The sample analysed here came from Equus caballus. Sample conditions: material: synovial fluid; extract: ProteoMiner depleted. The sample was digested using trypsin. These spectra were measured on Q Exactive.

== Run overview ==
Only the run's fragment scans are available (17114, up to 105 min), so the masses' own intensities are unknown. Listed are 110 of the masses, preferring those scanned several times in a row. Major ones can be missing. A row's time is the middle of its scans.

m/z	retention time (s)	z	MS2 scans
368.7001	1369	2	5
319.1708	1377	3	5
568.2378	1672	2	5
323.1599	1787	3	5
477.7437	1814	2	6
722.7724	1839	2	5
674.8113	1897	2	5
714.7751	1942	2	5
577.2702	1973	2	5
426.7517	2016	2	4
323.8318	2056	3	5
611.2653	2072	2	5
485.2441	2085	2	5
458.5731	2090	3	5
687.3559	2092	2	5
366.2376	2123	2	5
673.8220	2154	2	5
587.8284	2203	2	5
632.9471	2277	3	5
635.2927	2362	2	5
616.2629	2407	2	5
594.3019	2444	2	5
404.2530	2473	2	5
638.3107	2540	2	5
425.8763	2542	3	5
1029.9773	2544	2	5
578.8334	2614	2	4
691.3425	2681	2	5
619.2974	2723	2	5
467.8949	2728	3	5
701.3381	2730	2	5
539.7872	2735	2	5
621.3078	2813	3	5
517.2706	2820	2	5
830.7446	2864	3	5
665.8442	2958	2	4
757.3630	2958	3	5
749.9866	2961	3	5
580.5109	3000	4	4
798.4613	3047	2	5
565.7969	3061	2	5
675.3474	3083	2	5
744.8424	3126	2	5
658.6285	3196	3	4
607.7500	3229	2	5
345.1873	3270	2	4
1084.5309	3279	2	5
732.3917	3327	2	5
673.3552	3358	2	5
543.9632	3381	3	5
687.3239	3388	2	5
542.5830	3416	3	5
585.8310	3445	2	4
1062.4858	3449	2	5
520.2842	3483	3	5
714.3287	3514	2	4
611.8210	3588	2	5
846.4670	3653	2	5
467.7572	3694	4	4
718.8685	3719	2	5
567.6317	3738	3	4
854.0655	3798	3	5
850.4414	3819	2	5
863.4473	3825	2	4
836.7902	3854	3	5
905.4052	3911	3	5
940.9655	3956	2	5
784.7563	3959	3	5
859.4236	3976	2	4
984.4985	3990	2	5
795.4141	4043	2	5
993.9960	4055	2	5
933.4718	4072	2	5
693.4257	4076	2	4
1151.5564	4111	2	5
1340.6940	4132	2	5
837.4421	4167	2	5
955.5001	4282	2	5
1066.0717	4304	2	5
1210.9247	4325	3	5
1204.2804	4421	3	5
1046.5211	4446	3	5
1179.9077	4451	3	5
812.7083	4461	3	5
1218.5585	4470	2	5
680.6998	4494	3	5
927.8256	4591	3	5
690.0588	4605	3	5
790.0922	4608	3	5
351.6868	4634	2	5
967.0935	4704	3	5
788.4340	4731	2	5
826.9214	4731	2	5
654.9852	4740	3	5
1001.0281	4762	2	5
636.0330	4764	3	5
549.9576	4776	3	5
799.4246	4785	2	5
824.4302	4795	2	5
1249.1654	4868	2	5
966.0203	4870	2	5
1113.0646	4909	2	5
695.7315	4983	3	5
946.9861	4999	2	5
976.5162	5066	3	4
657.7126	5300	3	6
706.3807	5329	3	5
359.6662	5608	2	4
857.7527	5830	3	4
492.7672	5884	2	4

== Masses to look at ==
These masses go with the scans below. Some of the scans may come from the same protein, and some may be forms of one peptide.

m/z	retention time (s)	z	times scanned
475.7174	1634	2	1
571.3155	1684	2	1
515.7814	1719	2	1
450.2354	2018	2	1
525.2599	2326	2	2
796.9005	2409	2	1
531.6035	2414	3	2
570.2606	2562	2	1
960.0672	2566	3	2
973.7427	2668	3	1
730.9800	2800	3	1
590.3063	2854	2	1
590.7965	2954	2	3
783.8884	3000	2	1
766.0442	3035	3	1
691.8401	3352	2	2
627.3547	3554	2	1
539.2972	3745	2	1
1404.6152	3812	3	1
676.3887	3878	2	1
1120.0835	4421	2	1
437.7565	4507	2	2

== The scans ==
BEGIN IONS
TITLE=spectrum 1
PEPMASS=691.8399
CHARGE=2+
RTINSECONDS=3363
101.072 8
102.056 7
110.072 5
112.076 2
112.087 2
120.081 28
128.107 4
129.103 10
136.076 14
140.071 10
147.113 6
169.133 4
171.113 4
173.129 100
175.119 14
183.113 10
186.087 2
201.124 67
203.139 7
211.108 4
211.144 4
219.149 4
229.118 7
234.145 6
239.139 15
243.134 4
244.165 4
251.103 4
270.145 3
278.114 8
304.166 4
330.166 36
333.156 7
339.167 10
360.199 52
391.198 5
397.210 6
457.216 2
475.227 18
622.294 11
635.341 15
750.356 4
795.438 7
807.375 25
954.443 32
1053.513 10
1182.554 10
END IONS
Best candidate: SIEVFGQFN(+0.98)GQR (firm)
Protein: Complement component C9 (C9, P48770)
Annotated peaks:
101.072: Imm-Q
102.056: Imm-E
112.087: Imm-R-NH3
120.081: Imm-F
173.129: a2
175.119: y1
183.113: b2-H2O
186.087: int. GQ
201.124: b2
211.108: int. EV-H2O
229.118: int. EV
243.134: int. IE
304.166: int. VFG
330.166: b3
333.156: int. FGQ
360.199: y3
457.216: y4-H2O
475.227: y4
622.294: y5
750.356: y6
807.375: y7
954.443: y8
1053.513: y9
1182.554: y10

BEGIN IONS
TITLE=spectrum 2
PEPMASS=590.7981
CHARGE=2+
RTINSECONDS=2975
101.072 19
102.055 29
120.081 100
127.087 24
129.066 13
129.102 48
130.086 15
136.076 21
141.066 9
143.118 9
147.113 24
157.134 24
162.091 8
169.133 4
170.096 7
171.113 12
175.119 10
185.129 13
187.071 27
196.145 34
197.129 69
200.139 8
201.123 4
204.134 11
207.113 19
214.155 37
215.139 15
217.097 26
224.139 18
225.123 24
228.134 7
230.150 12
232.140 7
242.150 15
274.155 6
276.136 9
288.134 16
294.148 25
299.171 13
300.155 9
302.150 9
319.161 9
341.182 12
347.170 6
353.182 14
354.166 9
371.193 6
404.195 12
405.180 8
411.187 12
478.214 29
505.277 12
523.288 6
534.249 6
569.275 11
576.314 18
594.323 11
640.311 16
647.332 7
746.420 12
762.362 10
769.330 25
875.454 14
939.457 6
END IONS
Best candidate: FSALDLTNN(+0.98)GK (good)
Protein: Apolipoprotein B (APOB, A0A3Q2HRX3)
Annotated peaks:
120.081: Imm-F
129.102: y1-H2O
130.086: y1-NH3
147.113: y1
204.134: y2
207.113: a2
217.097: b2-H2O
288.134: b3-H2O
300.155: int. ALD
319.161: y3
762.362: y7
875.454: y8

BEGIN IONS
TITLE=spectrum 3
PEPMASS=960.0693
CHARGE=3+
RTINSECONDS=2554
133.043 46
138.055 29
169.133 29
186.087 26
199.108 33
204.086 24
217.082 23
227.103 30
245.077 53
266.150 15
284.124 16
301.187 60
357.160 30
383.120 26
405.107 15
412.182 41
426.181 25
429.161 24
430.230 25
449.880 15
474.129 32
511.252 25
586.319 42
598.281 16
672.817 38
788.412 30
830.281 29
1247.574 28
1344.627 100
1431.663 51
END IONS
Best candidate: DEC(+57.02)C(+57.02)P(+15.99)VC(+57.02)PEGQVSPTDDQTTGVEGPK (speculative); else DEC(+57.02)C(+57.02)PVC(+57.02)P(+15.99)EGQVSPTDDQTTGVEGPK (speculative)
Protein: Collagen type I alpha 1 chain (COL1A1, A0A9L0RB71), if the peptide is right
Annotated peaks (first sequence):
133.043: Imm-C(cam)
186.087: int. GQ
199.108: int. PT
217.082: a2
227.103: int. PE
245.077: b2
284.124: int. PEG
301.187: y3
357.160: int. VC(+57.02)P
405.107: b3
412.182: int. PEGQ
429.161: int. PTDD
430.230: y4
511.252: int. PEGQV
586.319: y6
598.281: int. PEGQVS
672.817: y13++
788.412: y8
1247.574: y12
1344.627: y13
1431.663: y14

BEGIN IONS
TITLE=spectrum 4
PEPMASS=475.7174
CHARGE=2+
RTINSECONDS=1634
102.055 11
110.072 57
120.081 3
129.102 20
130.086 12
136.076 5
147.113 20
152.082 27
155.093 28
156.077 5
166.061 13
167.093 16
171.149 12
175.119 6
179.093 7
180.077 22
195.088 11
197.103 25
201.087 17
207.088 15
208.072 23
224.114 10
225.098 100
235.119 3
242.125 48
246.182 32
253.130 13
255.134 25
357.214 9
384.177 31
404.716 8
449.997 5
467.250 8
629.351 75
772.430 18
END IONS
Best candidate: unassigned

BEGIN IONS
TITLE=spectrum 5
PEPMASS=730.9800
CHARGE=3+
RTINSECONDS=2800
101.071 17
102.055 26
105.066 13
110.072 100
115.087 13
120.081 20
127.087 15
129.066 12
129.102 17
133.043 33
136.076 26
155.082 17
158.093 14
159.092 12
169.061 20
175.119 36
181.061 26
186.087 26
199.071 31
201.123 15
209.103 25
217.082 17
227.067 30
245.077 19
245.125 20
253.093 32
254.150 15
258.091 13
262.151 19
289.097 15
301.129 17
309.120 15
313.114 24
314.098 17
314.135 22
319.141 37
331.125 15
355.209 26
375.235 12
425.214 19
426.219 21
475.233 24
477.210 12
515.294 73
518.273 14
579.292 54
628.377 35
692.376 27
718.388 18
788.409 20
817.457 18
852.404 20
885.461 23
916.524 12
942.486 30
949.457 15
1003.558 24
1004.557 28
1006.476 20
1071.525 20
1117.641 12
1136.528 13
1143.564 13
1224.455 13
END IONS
Best candidate: EDSC(+57.02)QLDHAEGPC(+57.02)LGM(+15.99)ISR (firm)
Protein: Protein AMBP (AMBP, A0A5F5PEG5)
Annotated peaks:
101.071: Imm-Q
102.055: a1
110.072: Imm-H
133.043: Imm-C(cam)
158.093: y1-NH3
175.119: y1
217.082: a2
227.067: b2-H2O
245.077: b2
245.125: y2-NH3
262.151: y2
314.098: b3-H2O
375.235: y3
475.233: y8++
515.294: y5-CH4SO
579.292: y5
628.377: y6-CH4SO
692.376: y6
788.409: y7-CH4SO
852.404: y7
885.461: y8-CH4SO
942.486: y9-CH4SO
949.457: y8
1006.476: y9
1071.525: y10-CH4SO
1224.455: b11-H2O
Likely also present: GQGTLSVVTVYHAK/2 at m/z 730.40, with b2 186.087, y3 355.209, y4 518.273, y6 718.388, y7 817.457, y8 916.524, y9 1003.558

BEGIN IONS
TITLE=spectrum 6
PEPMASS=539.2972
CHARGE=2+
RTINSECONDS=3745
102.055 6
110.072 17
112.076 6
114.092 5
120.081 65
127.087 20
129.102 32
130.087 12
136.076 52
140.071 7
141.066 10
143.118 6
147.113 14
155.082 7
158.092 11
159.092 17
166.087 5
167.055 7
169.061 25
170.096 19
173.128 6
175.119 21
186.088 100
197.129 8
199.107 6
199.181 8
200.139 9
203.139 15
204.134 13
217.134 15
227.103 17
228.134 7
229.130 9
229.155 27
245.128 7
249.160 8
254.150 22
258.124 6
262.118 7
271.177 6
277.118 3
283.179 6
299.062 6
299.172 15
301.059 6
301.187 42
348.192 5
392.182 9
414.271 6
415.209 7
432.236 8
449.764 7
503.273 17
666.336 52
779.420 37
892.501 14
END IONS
Best candidate: ANILYAWAR (firm)
Protein: Precursor peptide (Q28390)
Annotated peaks:
136.076: Imm-Y
158.092: a2
159.092: Imm-W
169.061: b2-NH3
175.119: y1
186.088: b2
200.139: int. NI-CO
228.134: int. NI
229.130: y2-NH3
258.124: int. AW
271.177: a3
299.172: b3
348.192: int. LYA
415.209: y3-NH3
432.236: y3
503.273: y4
666.336: y5
779.420: y6
892.501: y7

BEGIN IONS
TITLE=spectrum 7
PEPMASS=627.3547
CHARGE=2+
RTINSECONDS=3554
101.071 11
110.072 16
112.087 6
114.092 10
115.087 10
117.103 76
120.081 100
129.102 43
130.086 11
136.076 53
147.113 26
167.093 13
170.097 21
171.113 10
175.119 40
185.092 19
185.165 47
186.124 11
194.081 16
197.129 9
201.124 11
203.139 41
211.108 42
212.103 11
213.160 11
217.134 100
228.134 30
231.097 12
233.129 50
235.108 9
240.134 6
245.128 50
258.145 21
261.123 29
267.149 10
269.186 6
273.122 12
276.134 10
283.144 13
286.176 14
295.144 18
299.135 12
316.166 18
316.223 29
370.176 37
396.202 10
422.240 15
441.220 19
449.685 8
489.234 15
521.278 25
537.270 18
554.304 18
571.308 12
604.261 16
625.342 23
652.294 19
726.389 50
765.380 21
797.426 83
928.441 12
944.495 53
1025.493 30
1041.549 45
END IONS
Best candidate: LVPFATALHER (firm)
Protein: Apolipoprotein A-IV (APOA4, A0A5F5PEE6)
Annotated peaks:
110.072: Imm-H
112.087: Imm-R-NH3
120.081: Imm-F
175.119: y1
185.165: a2
213.160: b2
286.176: int. TAL
316.166: int. PFA
441.220: y3
521.278: y9++
554.304: y4
625.342: y5
726.389: y6
797.426: y7
944.495: y8
1041.549: y9
Likely also present: VQPYLDDFQK/2 at m/z 626.81, with y1 147.113, b2 228.134, y3 422.240, y4 537.270, y5 652.294, y6 765.380, y7 928.441, y8 1025.493

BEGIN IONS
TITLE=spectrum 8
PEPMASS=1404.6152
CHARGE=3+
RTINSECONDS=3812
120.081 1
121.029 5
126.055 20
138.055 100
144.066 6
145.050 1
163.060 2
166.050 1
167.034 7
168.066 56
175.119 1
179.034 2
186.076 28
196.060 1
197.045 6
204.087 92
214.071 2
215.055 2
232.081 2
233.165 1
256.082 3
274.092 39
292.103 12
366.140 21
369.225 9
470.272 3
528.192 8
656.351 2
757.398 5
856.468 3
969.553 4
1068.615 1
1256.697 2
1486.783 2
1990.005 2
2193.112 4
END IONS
Best candidate: no peptide assigned

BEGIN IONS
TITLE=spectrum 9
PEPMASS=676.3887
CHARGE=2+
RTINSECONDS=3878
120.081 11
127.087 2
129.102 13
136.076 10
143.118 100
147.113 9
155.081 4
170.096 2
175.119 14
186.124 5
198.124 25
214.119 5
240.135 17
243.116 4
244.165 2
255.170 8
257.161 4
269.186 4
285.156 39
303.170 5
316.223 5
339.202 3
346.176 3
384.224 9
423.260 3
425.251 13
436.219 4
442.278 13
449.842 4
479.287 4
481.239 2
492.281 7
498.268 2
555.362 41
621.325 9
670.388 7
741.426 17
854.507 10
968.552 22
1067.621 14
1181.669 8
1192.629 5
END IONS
Best candidate: (+57.02)-LNVNIADLPGLR (good)
Protein: C4a anaphylatoxin (LOC100059239, A0A9L0R7H5)
Annotated peaks:
127.087: int. PG-CO
143.118: a1
155.081: int. PG
175.119: y1
186.124: int. NV-CO
214.119: int. NV
257.161: a2
285.156: b2
384.224: b3
425.251: y4-NH3
442.278: y4
481.239: b4-NH3
498.268: b4
555.362: y5
670.388: y6
741.426: y7
854.507: y8
968.552: y9
1067.621: y10
1181.669: y11

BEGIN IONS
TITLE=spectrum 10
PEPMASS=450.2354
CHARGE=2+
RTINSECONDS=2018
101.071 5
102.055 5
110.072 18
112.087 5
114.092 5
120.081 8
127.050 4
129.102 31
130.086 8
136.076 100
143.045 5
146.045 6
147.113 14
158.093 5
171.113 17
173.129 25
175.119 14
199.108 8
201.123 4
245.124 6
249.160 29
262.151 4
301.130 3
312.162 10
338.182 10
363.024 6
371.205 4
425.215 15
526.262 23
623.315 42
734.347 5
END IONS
Best candidate: LYPTYSR (firm)
Protein: Phosphatidylinositol-glycan-specific phospholipase D (GPLD1, A0A9L0RLW0)
Annotated peaks:
112.087: Imm-R-NH3
136.076: Imm-Y
158.093: y1-NH3
171.113: int. PT-CO
175.119: y1
199.108: int. PT
245.124: y2-NH3
249.160: a2
262.151: y2
312.162: y5++
425.215: y3
526.262: y4
623.315: y5

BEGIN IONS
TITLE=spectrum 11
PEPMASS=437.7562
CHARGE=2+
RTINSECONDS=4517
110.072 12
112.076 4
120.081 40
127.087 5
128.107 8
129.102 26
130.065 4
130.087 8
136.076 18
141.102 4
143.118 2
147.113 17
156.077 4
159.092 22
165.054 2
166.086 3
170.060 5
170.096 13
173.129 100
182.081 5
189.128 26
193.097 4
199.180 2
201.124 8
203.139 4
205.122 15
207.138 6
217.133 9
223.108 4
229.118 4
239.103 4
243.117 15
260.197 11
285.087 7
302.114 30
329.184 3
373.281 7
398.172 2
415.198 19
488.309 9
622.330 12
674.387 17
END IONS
Best candidate: SLWDLLK (firm)
Protein: Apolipoprotein B (APOB, A0A3Q2HRX3)
Annotated peaks:
129.102: y1-H2O
130.087: y1-NH3
147.113: y1
159.092: Imm-W
173.129: a2
201.124: b2
260.197: y2
329.184: y5-NH3++
373.281: y3
415.198: int. LWD
488.309: y4
674.387: y5

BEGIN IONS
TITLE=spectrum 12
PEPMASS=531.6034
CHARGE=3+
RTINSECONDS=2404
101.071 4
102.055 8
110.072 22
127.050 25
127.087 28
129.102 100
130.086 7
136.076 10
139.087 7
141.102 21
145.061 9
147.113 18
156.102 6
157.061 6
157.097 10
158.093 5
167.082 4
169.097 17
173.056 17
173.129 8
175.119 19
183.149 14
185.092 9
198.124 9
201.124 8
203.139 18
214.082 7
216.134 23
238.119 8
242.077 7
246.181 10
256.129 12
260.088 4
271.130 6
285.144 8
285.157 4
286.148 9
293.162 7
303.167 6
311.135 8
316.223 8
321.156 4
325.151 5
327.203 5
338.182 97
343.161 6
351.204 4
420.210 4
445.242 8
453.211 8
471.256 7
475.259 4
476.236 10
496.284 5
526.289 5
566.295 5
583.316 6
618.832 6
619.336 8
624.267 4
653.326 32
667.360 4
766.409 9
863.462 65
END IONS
Best candidate: GDSPASSKPISIDYR (firm)
Protein: Fibronectin (FN1, Q28377)
Annotated peaks:
136.076: Imm-Y
145.061: a2
158.093: y1-NH3
173.056: b2
175.119: y1
238.119: int. SPA-H2O
242.077: b3-H2O
256.129: int. SPA
260.088: b3
285.157: int. SSK-H2O
303.167: int. SSK
321.156: y2-NH3
338.182: y2
343.161: int. SPAS
445.242: y12+++
453.211: y3
471.256: int. PASSK
496.284: y8++
526.289: int. PISID
566.295: y4
583.316: y10++
618.832: y11++
619.336: y11++ iso1
653.326: y5
667.360: y12++
766.409: y6
863.462: y7

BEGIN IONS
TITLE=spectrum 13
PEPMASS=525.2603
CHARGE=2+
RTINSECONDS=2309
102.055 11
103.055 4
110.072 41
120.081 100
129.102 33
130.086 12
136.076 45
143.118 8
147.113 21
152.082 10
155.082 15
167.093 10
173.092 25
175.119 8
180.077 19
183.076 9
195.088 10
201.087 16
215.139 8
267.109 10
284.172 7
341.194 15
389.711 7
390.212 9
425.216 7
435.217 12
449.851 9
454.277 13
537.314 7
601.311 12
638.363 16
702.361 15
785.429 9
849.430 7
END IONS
Best candidate: EAFTM(+15.99)IGHK (firm)
Protein: Complement factor H (CFH, F7E3H8)
Annotated peaks:
102.055: a1
110.072: Imm-H
120.081: Imm-F
129.102: y1-H2O
130.086: y1-NH3
147.113: y1
167.093: int. GH-CO
173.092: a2
183.076: b2-H2O
195.088: int. GH
201.087: b2
284.172: y2
341.194: y3
425.216: y7++
454.277: y4
537.314: y5-CH4SO
601.311: y5
638.363: y6-CH4SO
702.361: y6
785.429: y7-CH4SO
849.430: y7

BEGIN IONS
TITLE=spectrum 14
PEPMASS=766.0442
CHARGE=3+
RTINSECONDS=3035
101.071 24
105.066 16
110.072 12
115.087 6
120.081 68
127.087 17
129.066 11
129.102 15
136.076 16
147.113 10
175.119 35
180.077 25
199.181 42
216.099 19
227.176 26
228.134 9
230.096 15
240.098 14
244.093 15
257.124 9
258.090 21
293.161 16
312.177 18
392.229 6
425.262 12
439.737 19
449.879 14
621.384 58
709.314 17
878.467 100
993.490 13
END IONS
Best candidate: LLSQQQADGSFQDPC(+57.02)PVIHR (good)
Protein: C4a anaphylatoxin (LOC100059239, A0A9L0R7H5)
Annotated peaks:
101.071: Imm-Q
110.072: Imm-H
120.081: Imm-F
175.119: y1
199.181: a2
216.099: int. SQ
227.176: b2
230.096: int. PC(+57.02)-CO
244.093: int. QD
257.124: int. QQ
258.090: int. PC(+57.02)
312.177: y2
425.262: y3
439.737: y7++
621.384: y5
878.467: y7
993.490: y8

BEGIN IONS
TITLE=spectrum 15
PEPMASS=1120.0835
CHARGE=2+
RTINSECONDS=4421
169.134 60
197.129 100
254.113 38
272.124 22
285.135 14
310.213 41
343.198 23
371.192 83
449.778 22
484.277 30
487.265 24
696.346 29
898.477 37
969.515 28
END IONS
Best candidate: SSPVIIDASTAIDAPSNLHFLA (good)
Protein: Fibronectin (FN1, Q28377)
Annotated peaks:
169.134: int. PV-CO
197.129: int. PV
254.113: b3-H2O
272.124: b3
285.135: int. HF
310.213: int. PVI
343.198: a4
371.192: b4
484.277: b5
487.265: y4
696.346: int. PSNLHF
898.477: y8
969.515: y9

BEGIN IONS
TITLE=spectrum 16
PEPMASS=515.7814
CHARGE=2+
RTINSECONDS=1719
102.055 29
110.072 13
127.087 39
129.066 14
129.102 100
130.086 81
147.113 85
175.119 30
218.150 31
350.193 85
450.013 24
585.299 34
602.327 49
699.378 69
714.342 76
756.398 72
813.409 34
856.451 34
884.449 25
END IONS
Best candidate: (+57.02)-RIEEEVAK (tentative); else RIEE(+57.02)EVAK (speculative); else RIE(+57.02)EEVAK (speculative)
Protein: Complement C5 (C5, A0A9L0RMF3), if the peptide is right
Annotated peaks (first sequence):
102.055: Imm-E
129.102: y1-H2O
130.086: y1-NH3
147.113: y1
218.150: y2
585.299: b4
714.342: b5
813.409: b6
856.451: a7
884.449: b7

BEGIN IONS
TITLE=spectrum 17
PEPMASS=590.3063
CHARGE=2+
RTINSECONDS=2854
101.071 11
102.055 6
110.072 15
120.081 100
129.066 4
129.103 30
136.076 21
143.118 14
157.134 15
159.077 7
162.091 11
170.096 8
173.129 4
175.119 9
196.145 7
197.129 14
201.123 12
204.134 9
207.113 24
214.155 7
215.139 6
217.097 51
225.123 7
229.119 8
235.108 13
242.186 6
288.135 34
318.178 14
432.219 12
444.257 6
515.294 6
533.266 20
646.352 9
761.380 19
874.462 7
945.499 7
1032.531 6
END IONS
Compared with scan 2, the neutral mass is about 0.98 Da lighter. Recurring here: that scan's y2. Moved by the same mass: scan 2's y3 to 318.178, y7 to 761.380, y8 to 874.462.
Best candidate: FSALDLTNNGK (firm)
Protein: Apolipoprotein B (APOB, A0A3Q2HRX3)
Annotated peaks:
120.081: Imm-F
129.103: y1-H2O
159.077: int. SA
197.129: int. LT-H2O
201.123: int. LD-CO
204.134: y2
207.113: a2
215.139: int. LT
217.097: b2-H2O
229.119: int. LD
235.108: b2
288.135: b3-H2O
318.178: y3
432.219: y4
533.266: y5
646.352: y6
761.380: y7
874.462: y8
945.499: y9
1032.531: y10

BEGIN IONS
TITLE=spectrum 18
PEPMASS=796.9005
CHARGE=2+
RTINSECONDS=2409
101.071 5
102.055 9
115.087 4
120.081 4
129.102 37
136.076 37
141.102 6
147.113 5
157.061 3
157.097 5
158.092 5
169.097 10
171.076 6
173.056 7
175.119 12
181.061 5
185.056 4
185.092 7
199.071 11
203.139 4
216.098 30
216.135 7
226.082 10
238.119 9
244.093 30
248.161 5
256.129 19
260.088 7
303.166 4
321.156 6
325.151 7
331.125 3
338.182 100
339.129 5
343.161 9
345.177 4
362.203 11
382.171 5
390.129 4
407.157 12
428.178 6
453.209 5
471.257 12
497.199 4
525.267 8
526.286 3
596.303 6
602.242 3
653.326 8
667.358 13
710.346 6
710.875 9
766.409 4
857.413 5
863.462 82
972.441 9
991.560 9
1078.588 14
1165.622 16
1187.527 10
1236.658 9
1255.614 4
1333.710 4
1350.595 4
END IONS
Same neutral mass as scan 12, in a different charge state and at about the same time. Shared peaks include scan 12's b3, y1, y2, y3, y5, y6, y7 and y12++.
Best candidate: GDSPASSKPISIDYR (firm)
Protein: Fibronectin (FN1, Q28377)
Annotated peaks:
136.076: Imm-Y
141.102: int. PA-CO
157.097: int. SP-CO
158.092: y1-NH3
169.097: int. PA
173.056: b2
175.119: y1
185.092: int. SP
216.135: int. SK
238.119: int. SPA-H2O
256.129: int. SPA
260.088: b3
303.166: int. SSK
321.156: y2-NH3
338.182: y2
339.129: b4-H2O
343.161: int. SPAS
428.178: b5
453.209: y3
471.257: int. PASSK
497.199: b6-H2O
526.286: int. PISID
602.242: b7
653.326: y5
667.358: y12++
710.875: y13++
766.409: y6
863.462: y7
991.560: y8
1078.588: y9
1165.622: y10
1236.658: y11
1255.614: b13
1333.710: y12
Likely also present: NEYSQDFNAYNTK/2 at m/z 797.35, with y1 147.113, b2 244.093, y2 248.161, y3 362.203, b3 407.157, y4 525.267, y5 596.303, y6 710.346, y7 857.413, y8 972.441, y10 1187.527, y11 1350.595

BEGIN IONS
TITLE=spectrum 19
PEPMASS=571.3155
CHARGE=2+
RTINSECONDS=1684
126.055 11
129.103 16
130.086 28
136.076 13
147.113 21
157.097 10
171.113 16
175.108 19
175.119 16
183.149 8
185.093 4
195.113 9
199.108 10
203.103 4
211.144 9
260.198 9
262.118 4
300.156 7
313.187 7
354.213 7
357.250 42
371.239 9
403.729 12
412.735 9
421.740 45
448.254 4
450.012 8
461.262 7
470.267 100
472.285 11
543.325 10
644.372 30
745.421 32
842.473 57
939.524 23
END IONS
Best candidate: TTPPTTATPVR (firm)
Protein: Fibronectin (FN1, Q28377)
Annotated peaks:
171.113: int. TP-CO
175.108: a2
175.119: y1
185.093: b2-H2O
195.113: int. PP
199.108: int. TP
203.103: b2
300.156: b3
354.213: y3-NH3
371.239: y3
412.735: y8-H2O++
421.740: y8++
461.262: y9-H2O++
470.267: y9++
472.285: y4
543.325: y5
644.372: y6
745.421: y7
842.473: y8
939.524: y9

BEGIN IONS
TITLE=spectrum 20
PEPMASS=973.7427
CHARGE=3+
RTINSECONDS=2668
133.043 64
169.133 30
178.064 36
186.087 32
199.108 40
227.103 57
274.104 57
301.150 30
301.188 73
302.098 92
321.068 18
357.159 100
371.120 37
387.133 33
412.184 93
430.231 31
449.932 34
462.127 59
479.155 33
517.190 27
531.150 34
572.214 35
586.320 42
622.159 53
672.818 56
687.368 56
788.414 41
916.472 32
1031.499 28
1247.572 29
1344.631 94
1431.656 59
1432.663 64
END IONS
Best candidate: (+57.02)-DEC(+57.02)C(+57.02)PVC(+57.02)PEGQVSPTDDQTTGVEGPK (fair)
Protein: Collagen type I alpha 1 chain (COL1A1, A0A9L0RB71), if the peptide is right
Annotated peaks:
133.043: Imm-C(cam)
186.087: int. GQ
199.108: int. PT
227.103: int. PE
274.104: a2
301.188: y3
302.098: b2
321.068: int. C(+57.02)C(+57.02)
357.159: int. C(+57.02)PV
387.133: int. C(+57.02)PE
412.184: int. PEGQ
430.231: y4
462.127: b3
517.190: int. C(+57.02)C(+57.02)PV
586.320: y6
622.159: b4
672.818: y13++
687.368: y7
788.414: y8
916.472: y9
1031.499: y10
1247.572: y12
1344.631: y13
1431.656: y14
1432.663: y14 iso1

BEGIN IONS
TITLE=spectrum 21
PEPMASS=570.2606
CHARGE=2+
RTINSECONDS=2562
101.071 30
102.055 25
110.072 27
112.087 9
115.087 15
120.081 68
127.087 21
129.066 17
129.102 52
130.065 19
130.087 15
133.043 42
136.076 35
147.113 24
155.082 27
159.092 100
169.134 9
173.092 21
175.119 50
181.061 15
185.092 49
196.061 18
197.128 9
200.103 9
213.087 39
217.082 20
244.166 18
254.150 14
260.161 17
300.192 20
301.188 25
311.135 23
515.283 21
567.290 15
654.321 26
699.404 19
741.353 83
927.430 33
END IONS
Best candidate: DPWSSYQTR (firm)
Protein: Paraoxonase (PON1, A0A9L0T0M3)
Annotated peaks:
101.071: Imm-Q
112.087: Imm-R-NH3
136.076: Imm-Y
159.092: Imm-W
175.119: y1
185.092: a2
213.087: b2
567.290: y4
654.321: y5
741.353: y6
927.430: y7

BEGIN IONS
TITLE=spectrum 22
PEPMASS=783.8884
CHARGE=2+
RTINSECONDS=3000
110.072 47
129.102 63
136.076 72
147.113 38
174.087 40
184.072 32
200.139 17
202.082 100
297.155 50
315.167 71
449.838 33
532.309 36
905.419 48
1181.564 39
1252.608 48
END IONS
Best candidate: NSIAYLDEETGNLK (good)
Protein: Collagen type I alpha 2 chain (COL1A2, F6RTI8)
Annotated peaks:
129.102: y1-H2O
136.076: Imm-Y
147.113: y1
174.087: a2
184.072: b2-H2O
202.082: b2
297.155: b3-H2O
315.167: b3
532.309: y5
905.419: y8
1181.564: y10
1252.608: y11

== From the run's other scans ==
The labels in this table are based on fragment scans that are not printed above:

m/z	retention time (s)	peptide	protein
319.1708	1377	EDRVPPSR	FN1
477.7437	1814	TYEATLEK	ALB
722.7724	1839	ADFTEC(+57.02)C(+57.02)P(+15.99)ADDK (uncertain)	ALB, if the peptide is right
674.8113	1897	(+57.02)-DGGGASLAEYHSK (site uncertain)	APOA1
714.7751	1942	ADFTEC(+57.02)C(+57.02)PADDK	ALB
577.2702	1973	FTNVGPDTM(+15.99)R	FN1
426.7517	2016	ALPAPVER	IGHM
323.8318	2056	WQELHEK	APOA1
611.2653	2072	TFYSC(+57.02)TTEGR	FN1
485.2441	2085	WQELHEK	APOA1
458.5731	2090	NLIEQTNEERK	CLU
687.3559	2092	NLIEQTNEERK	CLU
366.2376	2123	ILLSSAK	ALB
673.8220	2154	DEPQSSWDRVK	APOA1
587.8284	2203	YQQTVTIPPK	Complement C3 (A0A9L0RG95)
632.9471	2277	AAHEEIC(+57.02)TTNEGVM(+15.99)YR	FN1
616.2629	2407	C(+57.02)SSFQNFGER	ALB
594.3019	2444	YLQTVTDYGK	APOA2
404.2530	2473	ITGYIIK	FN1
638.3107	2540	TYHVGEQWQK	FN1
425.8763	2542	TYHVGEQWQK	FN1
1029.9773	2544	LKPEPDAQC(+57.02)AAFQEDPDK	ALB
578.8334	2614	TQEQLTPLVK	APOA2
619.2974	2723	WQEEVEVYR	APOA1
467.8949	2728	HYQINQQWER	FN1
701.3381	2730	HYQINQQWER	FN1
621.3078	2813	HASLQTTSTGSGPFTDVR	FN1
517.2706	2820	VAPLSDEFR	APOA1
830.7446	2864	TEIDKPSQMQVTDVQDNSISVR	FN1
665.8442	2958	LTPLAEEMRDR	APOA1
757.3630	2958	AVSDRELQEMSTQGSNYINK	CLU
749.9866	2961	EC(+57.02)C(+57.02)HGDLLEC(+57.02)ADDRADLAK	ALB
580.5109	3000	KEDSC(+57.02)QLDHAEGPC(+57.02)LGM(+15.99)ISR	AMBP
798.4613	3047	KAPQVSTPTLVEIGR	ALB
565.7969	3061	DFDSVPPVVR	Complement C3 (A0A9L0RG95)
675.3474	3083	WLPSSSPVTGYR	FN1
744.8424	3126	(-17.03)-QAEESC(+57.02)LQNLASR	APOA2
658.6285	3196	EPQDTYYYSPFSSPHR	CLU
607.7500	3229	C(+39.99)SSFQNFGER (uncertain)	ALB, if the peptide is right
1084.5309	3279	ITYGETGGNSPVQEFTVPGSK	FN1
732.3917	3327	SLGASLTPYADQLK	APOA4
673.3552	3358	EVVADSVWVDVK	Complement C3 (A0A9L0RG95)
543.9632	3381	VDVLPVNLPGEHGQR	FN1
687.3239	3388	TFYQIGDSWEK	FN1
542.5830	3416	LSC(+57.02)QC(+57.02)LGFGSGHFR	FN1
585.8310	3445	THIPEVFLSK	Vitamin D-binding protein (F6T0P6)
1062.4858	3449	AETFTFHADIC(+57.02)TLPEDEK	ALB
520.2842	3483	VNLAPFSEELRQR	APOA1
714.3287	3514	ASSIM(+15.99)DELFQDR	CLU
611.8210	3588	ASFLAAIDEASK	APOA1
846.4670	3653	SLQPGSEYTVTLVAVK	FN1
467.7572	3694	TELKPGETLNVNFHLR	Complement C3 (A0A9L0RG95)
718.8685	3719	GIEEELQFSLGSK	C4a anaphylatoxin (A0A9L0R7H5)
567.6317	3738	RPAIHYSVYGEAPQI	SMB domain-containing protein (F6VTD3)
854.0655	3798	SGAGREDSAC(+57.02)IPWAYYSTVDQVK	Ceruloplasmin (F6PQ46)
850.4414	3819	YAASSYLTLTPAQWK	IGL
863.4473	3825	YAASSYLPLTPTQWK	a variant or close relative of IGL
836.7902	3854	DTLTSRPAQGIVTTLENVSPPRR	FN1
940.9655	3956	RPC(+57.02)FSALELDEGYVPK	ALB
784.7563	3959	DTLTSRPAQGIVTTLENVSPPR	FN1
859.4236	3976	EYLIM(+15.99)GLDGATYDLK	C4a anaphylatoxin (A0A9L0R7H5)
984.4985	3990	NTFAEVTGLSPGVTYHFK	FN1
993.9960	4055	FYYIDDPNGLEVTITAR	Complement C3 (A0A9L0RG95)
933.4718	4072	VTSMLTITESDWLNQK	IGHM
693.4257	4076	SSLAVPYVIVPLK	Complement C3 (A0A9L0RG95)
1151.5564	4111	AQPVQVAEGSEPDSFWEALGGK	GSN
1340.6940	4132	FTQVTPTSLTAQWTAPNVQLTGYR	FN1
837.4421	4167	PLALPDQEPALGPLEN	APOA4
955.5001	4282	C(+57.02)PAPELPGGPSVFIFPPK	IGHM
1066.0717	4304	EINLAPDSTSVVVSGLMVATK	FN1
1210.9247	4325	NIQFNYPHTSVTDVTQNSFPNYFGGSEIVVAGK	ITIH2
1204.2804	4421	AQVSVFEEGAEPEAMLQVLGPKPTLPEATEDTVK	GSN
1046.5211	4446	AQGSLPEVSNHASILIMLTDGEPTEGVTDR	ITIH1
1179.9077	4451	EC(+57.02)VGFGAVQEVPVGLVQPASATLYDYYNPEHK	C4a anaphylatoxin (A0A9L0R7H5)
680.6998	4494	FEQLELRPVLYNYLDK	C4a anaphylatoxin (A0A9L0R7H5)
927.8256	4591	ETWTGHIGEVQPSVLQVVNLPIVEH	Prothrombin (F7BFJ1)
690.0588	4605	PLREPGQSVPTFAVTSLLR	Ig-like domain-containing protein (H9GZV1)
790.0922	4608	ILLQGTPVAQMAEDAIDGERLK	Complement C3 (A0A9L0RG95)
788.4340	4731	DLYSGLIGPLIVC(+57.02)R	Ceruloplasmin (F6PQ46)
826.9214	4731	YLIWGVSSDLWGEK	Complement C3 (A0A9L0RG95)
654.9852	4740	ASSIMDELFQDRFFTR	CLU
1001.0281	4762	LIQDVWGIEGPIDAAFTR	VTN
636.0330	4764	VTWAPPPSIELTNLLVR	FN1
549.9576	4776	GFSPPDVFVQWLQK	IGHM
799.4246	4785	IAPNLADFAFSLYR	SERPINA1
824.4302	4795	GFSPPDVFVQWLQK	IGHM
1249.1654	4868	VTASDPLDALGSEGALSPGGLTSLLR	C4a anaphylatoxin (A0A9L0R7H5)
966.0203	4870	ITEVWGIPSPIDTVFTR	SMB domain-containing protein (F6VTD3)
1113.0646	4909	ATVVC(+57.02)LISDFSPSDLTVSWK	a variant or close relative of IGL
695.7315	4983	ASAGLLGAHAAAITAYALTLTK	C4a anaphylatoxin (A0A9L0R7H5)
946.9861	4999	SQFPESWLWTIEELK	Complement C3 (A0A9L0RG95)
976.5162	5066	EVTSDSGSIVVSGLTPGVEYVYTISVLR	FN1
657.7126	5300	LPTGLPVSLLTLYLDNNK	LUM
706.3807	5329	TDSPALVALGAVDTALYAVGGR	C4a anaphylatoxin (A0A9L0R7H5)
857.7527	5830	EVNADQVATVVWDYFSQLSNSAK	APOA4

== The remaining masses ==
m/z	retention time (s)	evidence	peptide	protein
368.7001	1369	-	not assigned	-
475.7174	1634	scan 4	not assigned	-
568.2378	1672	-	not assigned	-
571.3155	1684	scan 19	TTPPTTATPVR	FN1
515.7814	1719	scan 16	(+57.02)-RIEEEVAK (only a guess)	Complement C5 (A0A9L0RMF3), if the peptide is right
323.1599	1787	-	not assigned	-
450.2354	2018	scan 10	LYPTYSR	GPLD1
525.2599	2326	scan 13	EAFTM(+15.99)IGHK	CFH
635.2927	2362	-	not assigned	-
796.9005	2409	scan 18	GDSPASSKPISIDYR	FN1
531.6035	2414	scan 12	GDSPASSKPISIDYR	FN1
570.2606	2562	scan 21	DPWSSYQTR	PON1
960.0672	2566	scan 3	DEC(+57.02)C(+57.02)P(+15.99)VC(+57.02)PEGQVSPTDDQTTGVEGPK (only a guess)	COL1A1, if the peptide is right
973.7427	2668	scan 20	(+57.02)-DEC(+57.02)C(+57.02)PVC(+57.02)PEGQVSPTDDQTTGVEGPK (uncertain)	COL1A1, if the peptide is right
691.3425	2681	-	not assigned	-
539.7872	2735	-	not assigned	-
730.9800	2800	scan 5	EDSC(+57.02)QLDHAEGPC(+57.02)LGM(+15.99)ISR	AMBP
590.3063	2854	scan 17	FSALDLTNNGK	APOB
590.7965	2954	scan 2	FSALDLTNN(+0.98)GK	APOB
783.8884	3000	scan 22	NSIAYLDEETGNLK	COL1A2
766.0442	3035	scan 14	LLSQQQADGSFQDPC(+57.02)PVIHR	C4a anaphylatoxin (A0A9L0R7H5)
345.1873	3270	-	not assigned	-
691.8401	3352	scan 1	SIEVFGQFN(+0.98)GQR	C9
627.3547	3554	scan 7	LVPFATALHER	APOA4
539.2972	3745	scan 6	ANILYAWAR	Precursor peptide (Q28390)
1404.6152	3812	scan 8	not assigned	-
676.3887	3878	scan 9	(+57.02)-LNVNIADLPGLR	C4a anaphylatoxin (A0A9L0R7H5)
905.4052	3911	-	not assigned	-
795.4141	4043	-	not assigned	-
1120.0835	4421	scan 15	SSPVIIDASTAIDAPSNLHFLA	FN1
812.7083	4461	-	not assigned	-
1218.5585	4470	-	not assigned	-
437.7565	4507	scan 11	SLWDLLK	APOB
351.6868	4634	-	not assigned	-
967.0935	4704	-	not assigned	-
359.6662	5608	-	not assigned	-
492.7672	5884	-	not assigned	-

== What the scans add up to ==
- Scans 2, 11 and 17: 2 peptides of Apolipoprotein B (APOB, A0A3Q2HRX3). These scans cover residues 1797-1807 and 3675-3681 of its 4562 residues.
- Scans 9 and 14: 2 peptides of C4a anaphylatoxin (LOC100059239, A0A9L0R7H5). These scans cover residues 326-337 and 1107-1126 of its 1744 residues.
- Scans 12, 15, 18 and 19: 3 peptides of Fibronectin (FN1, Q28377). These scans cover residues 1616-1630, 1983-2004 and 2151-2161 of its 2477 residues.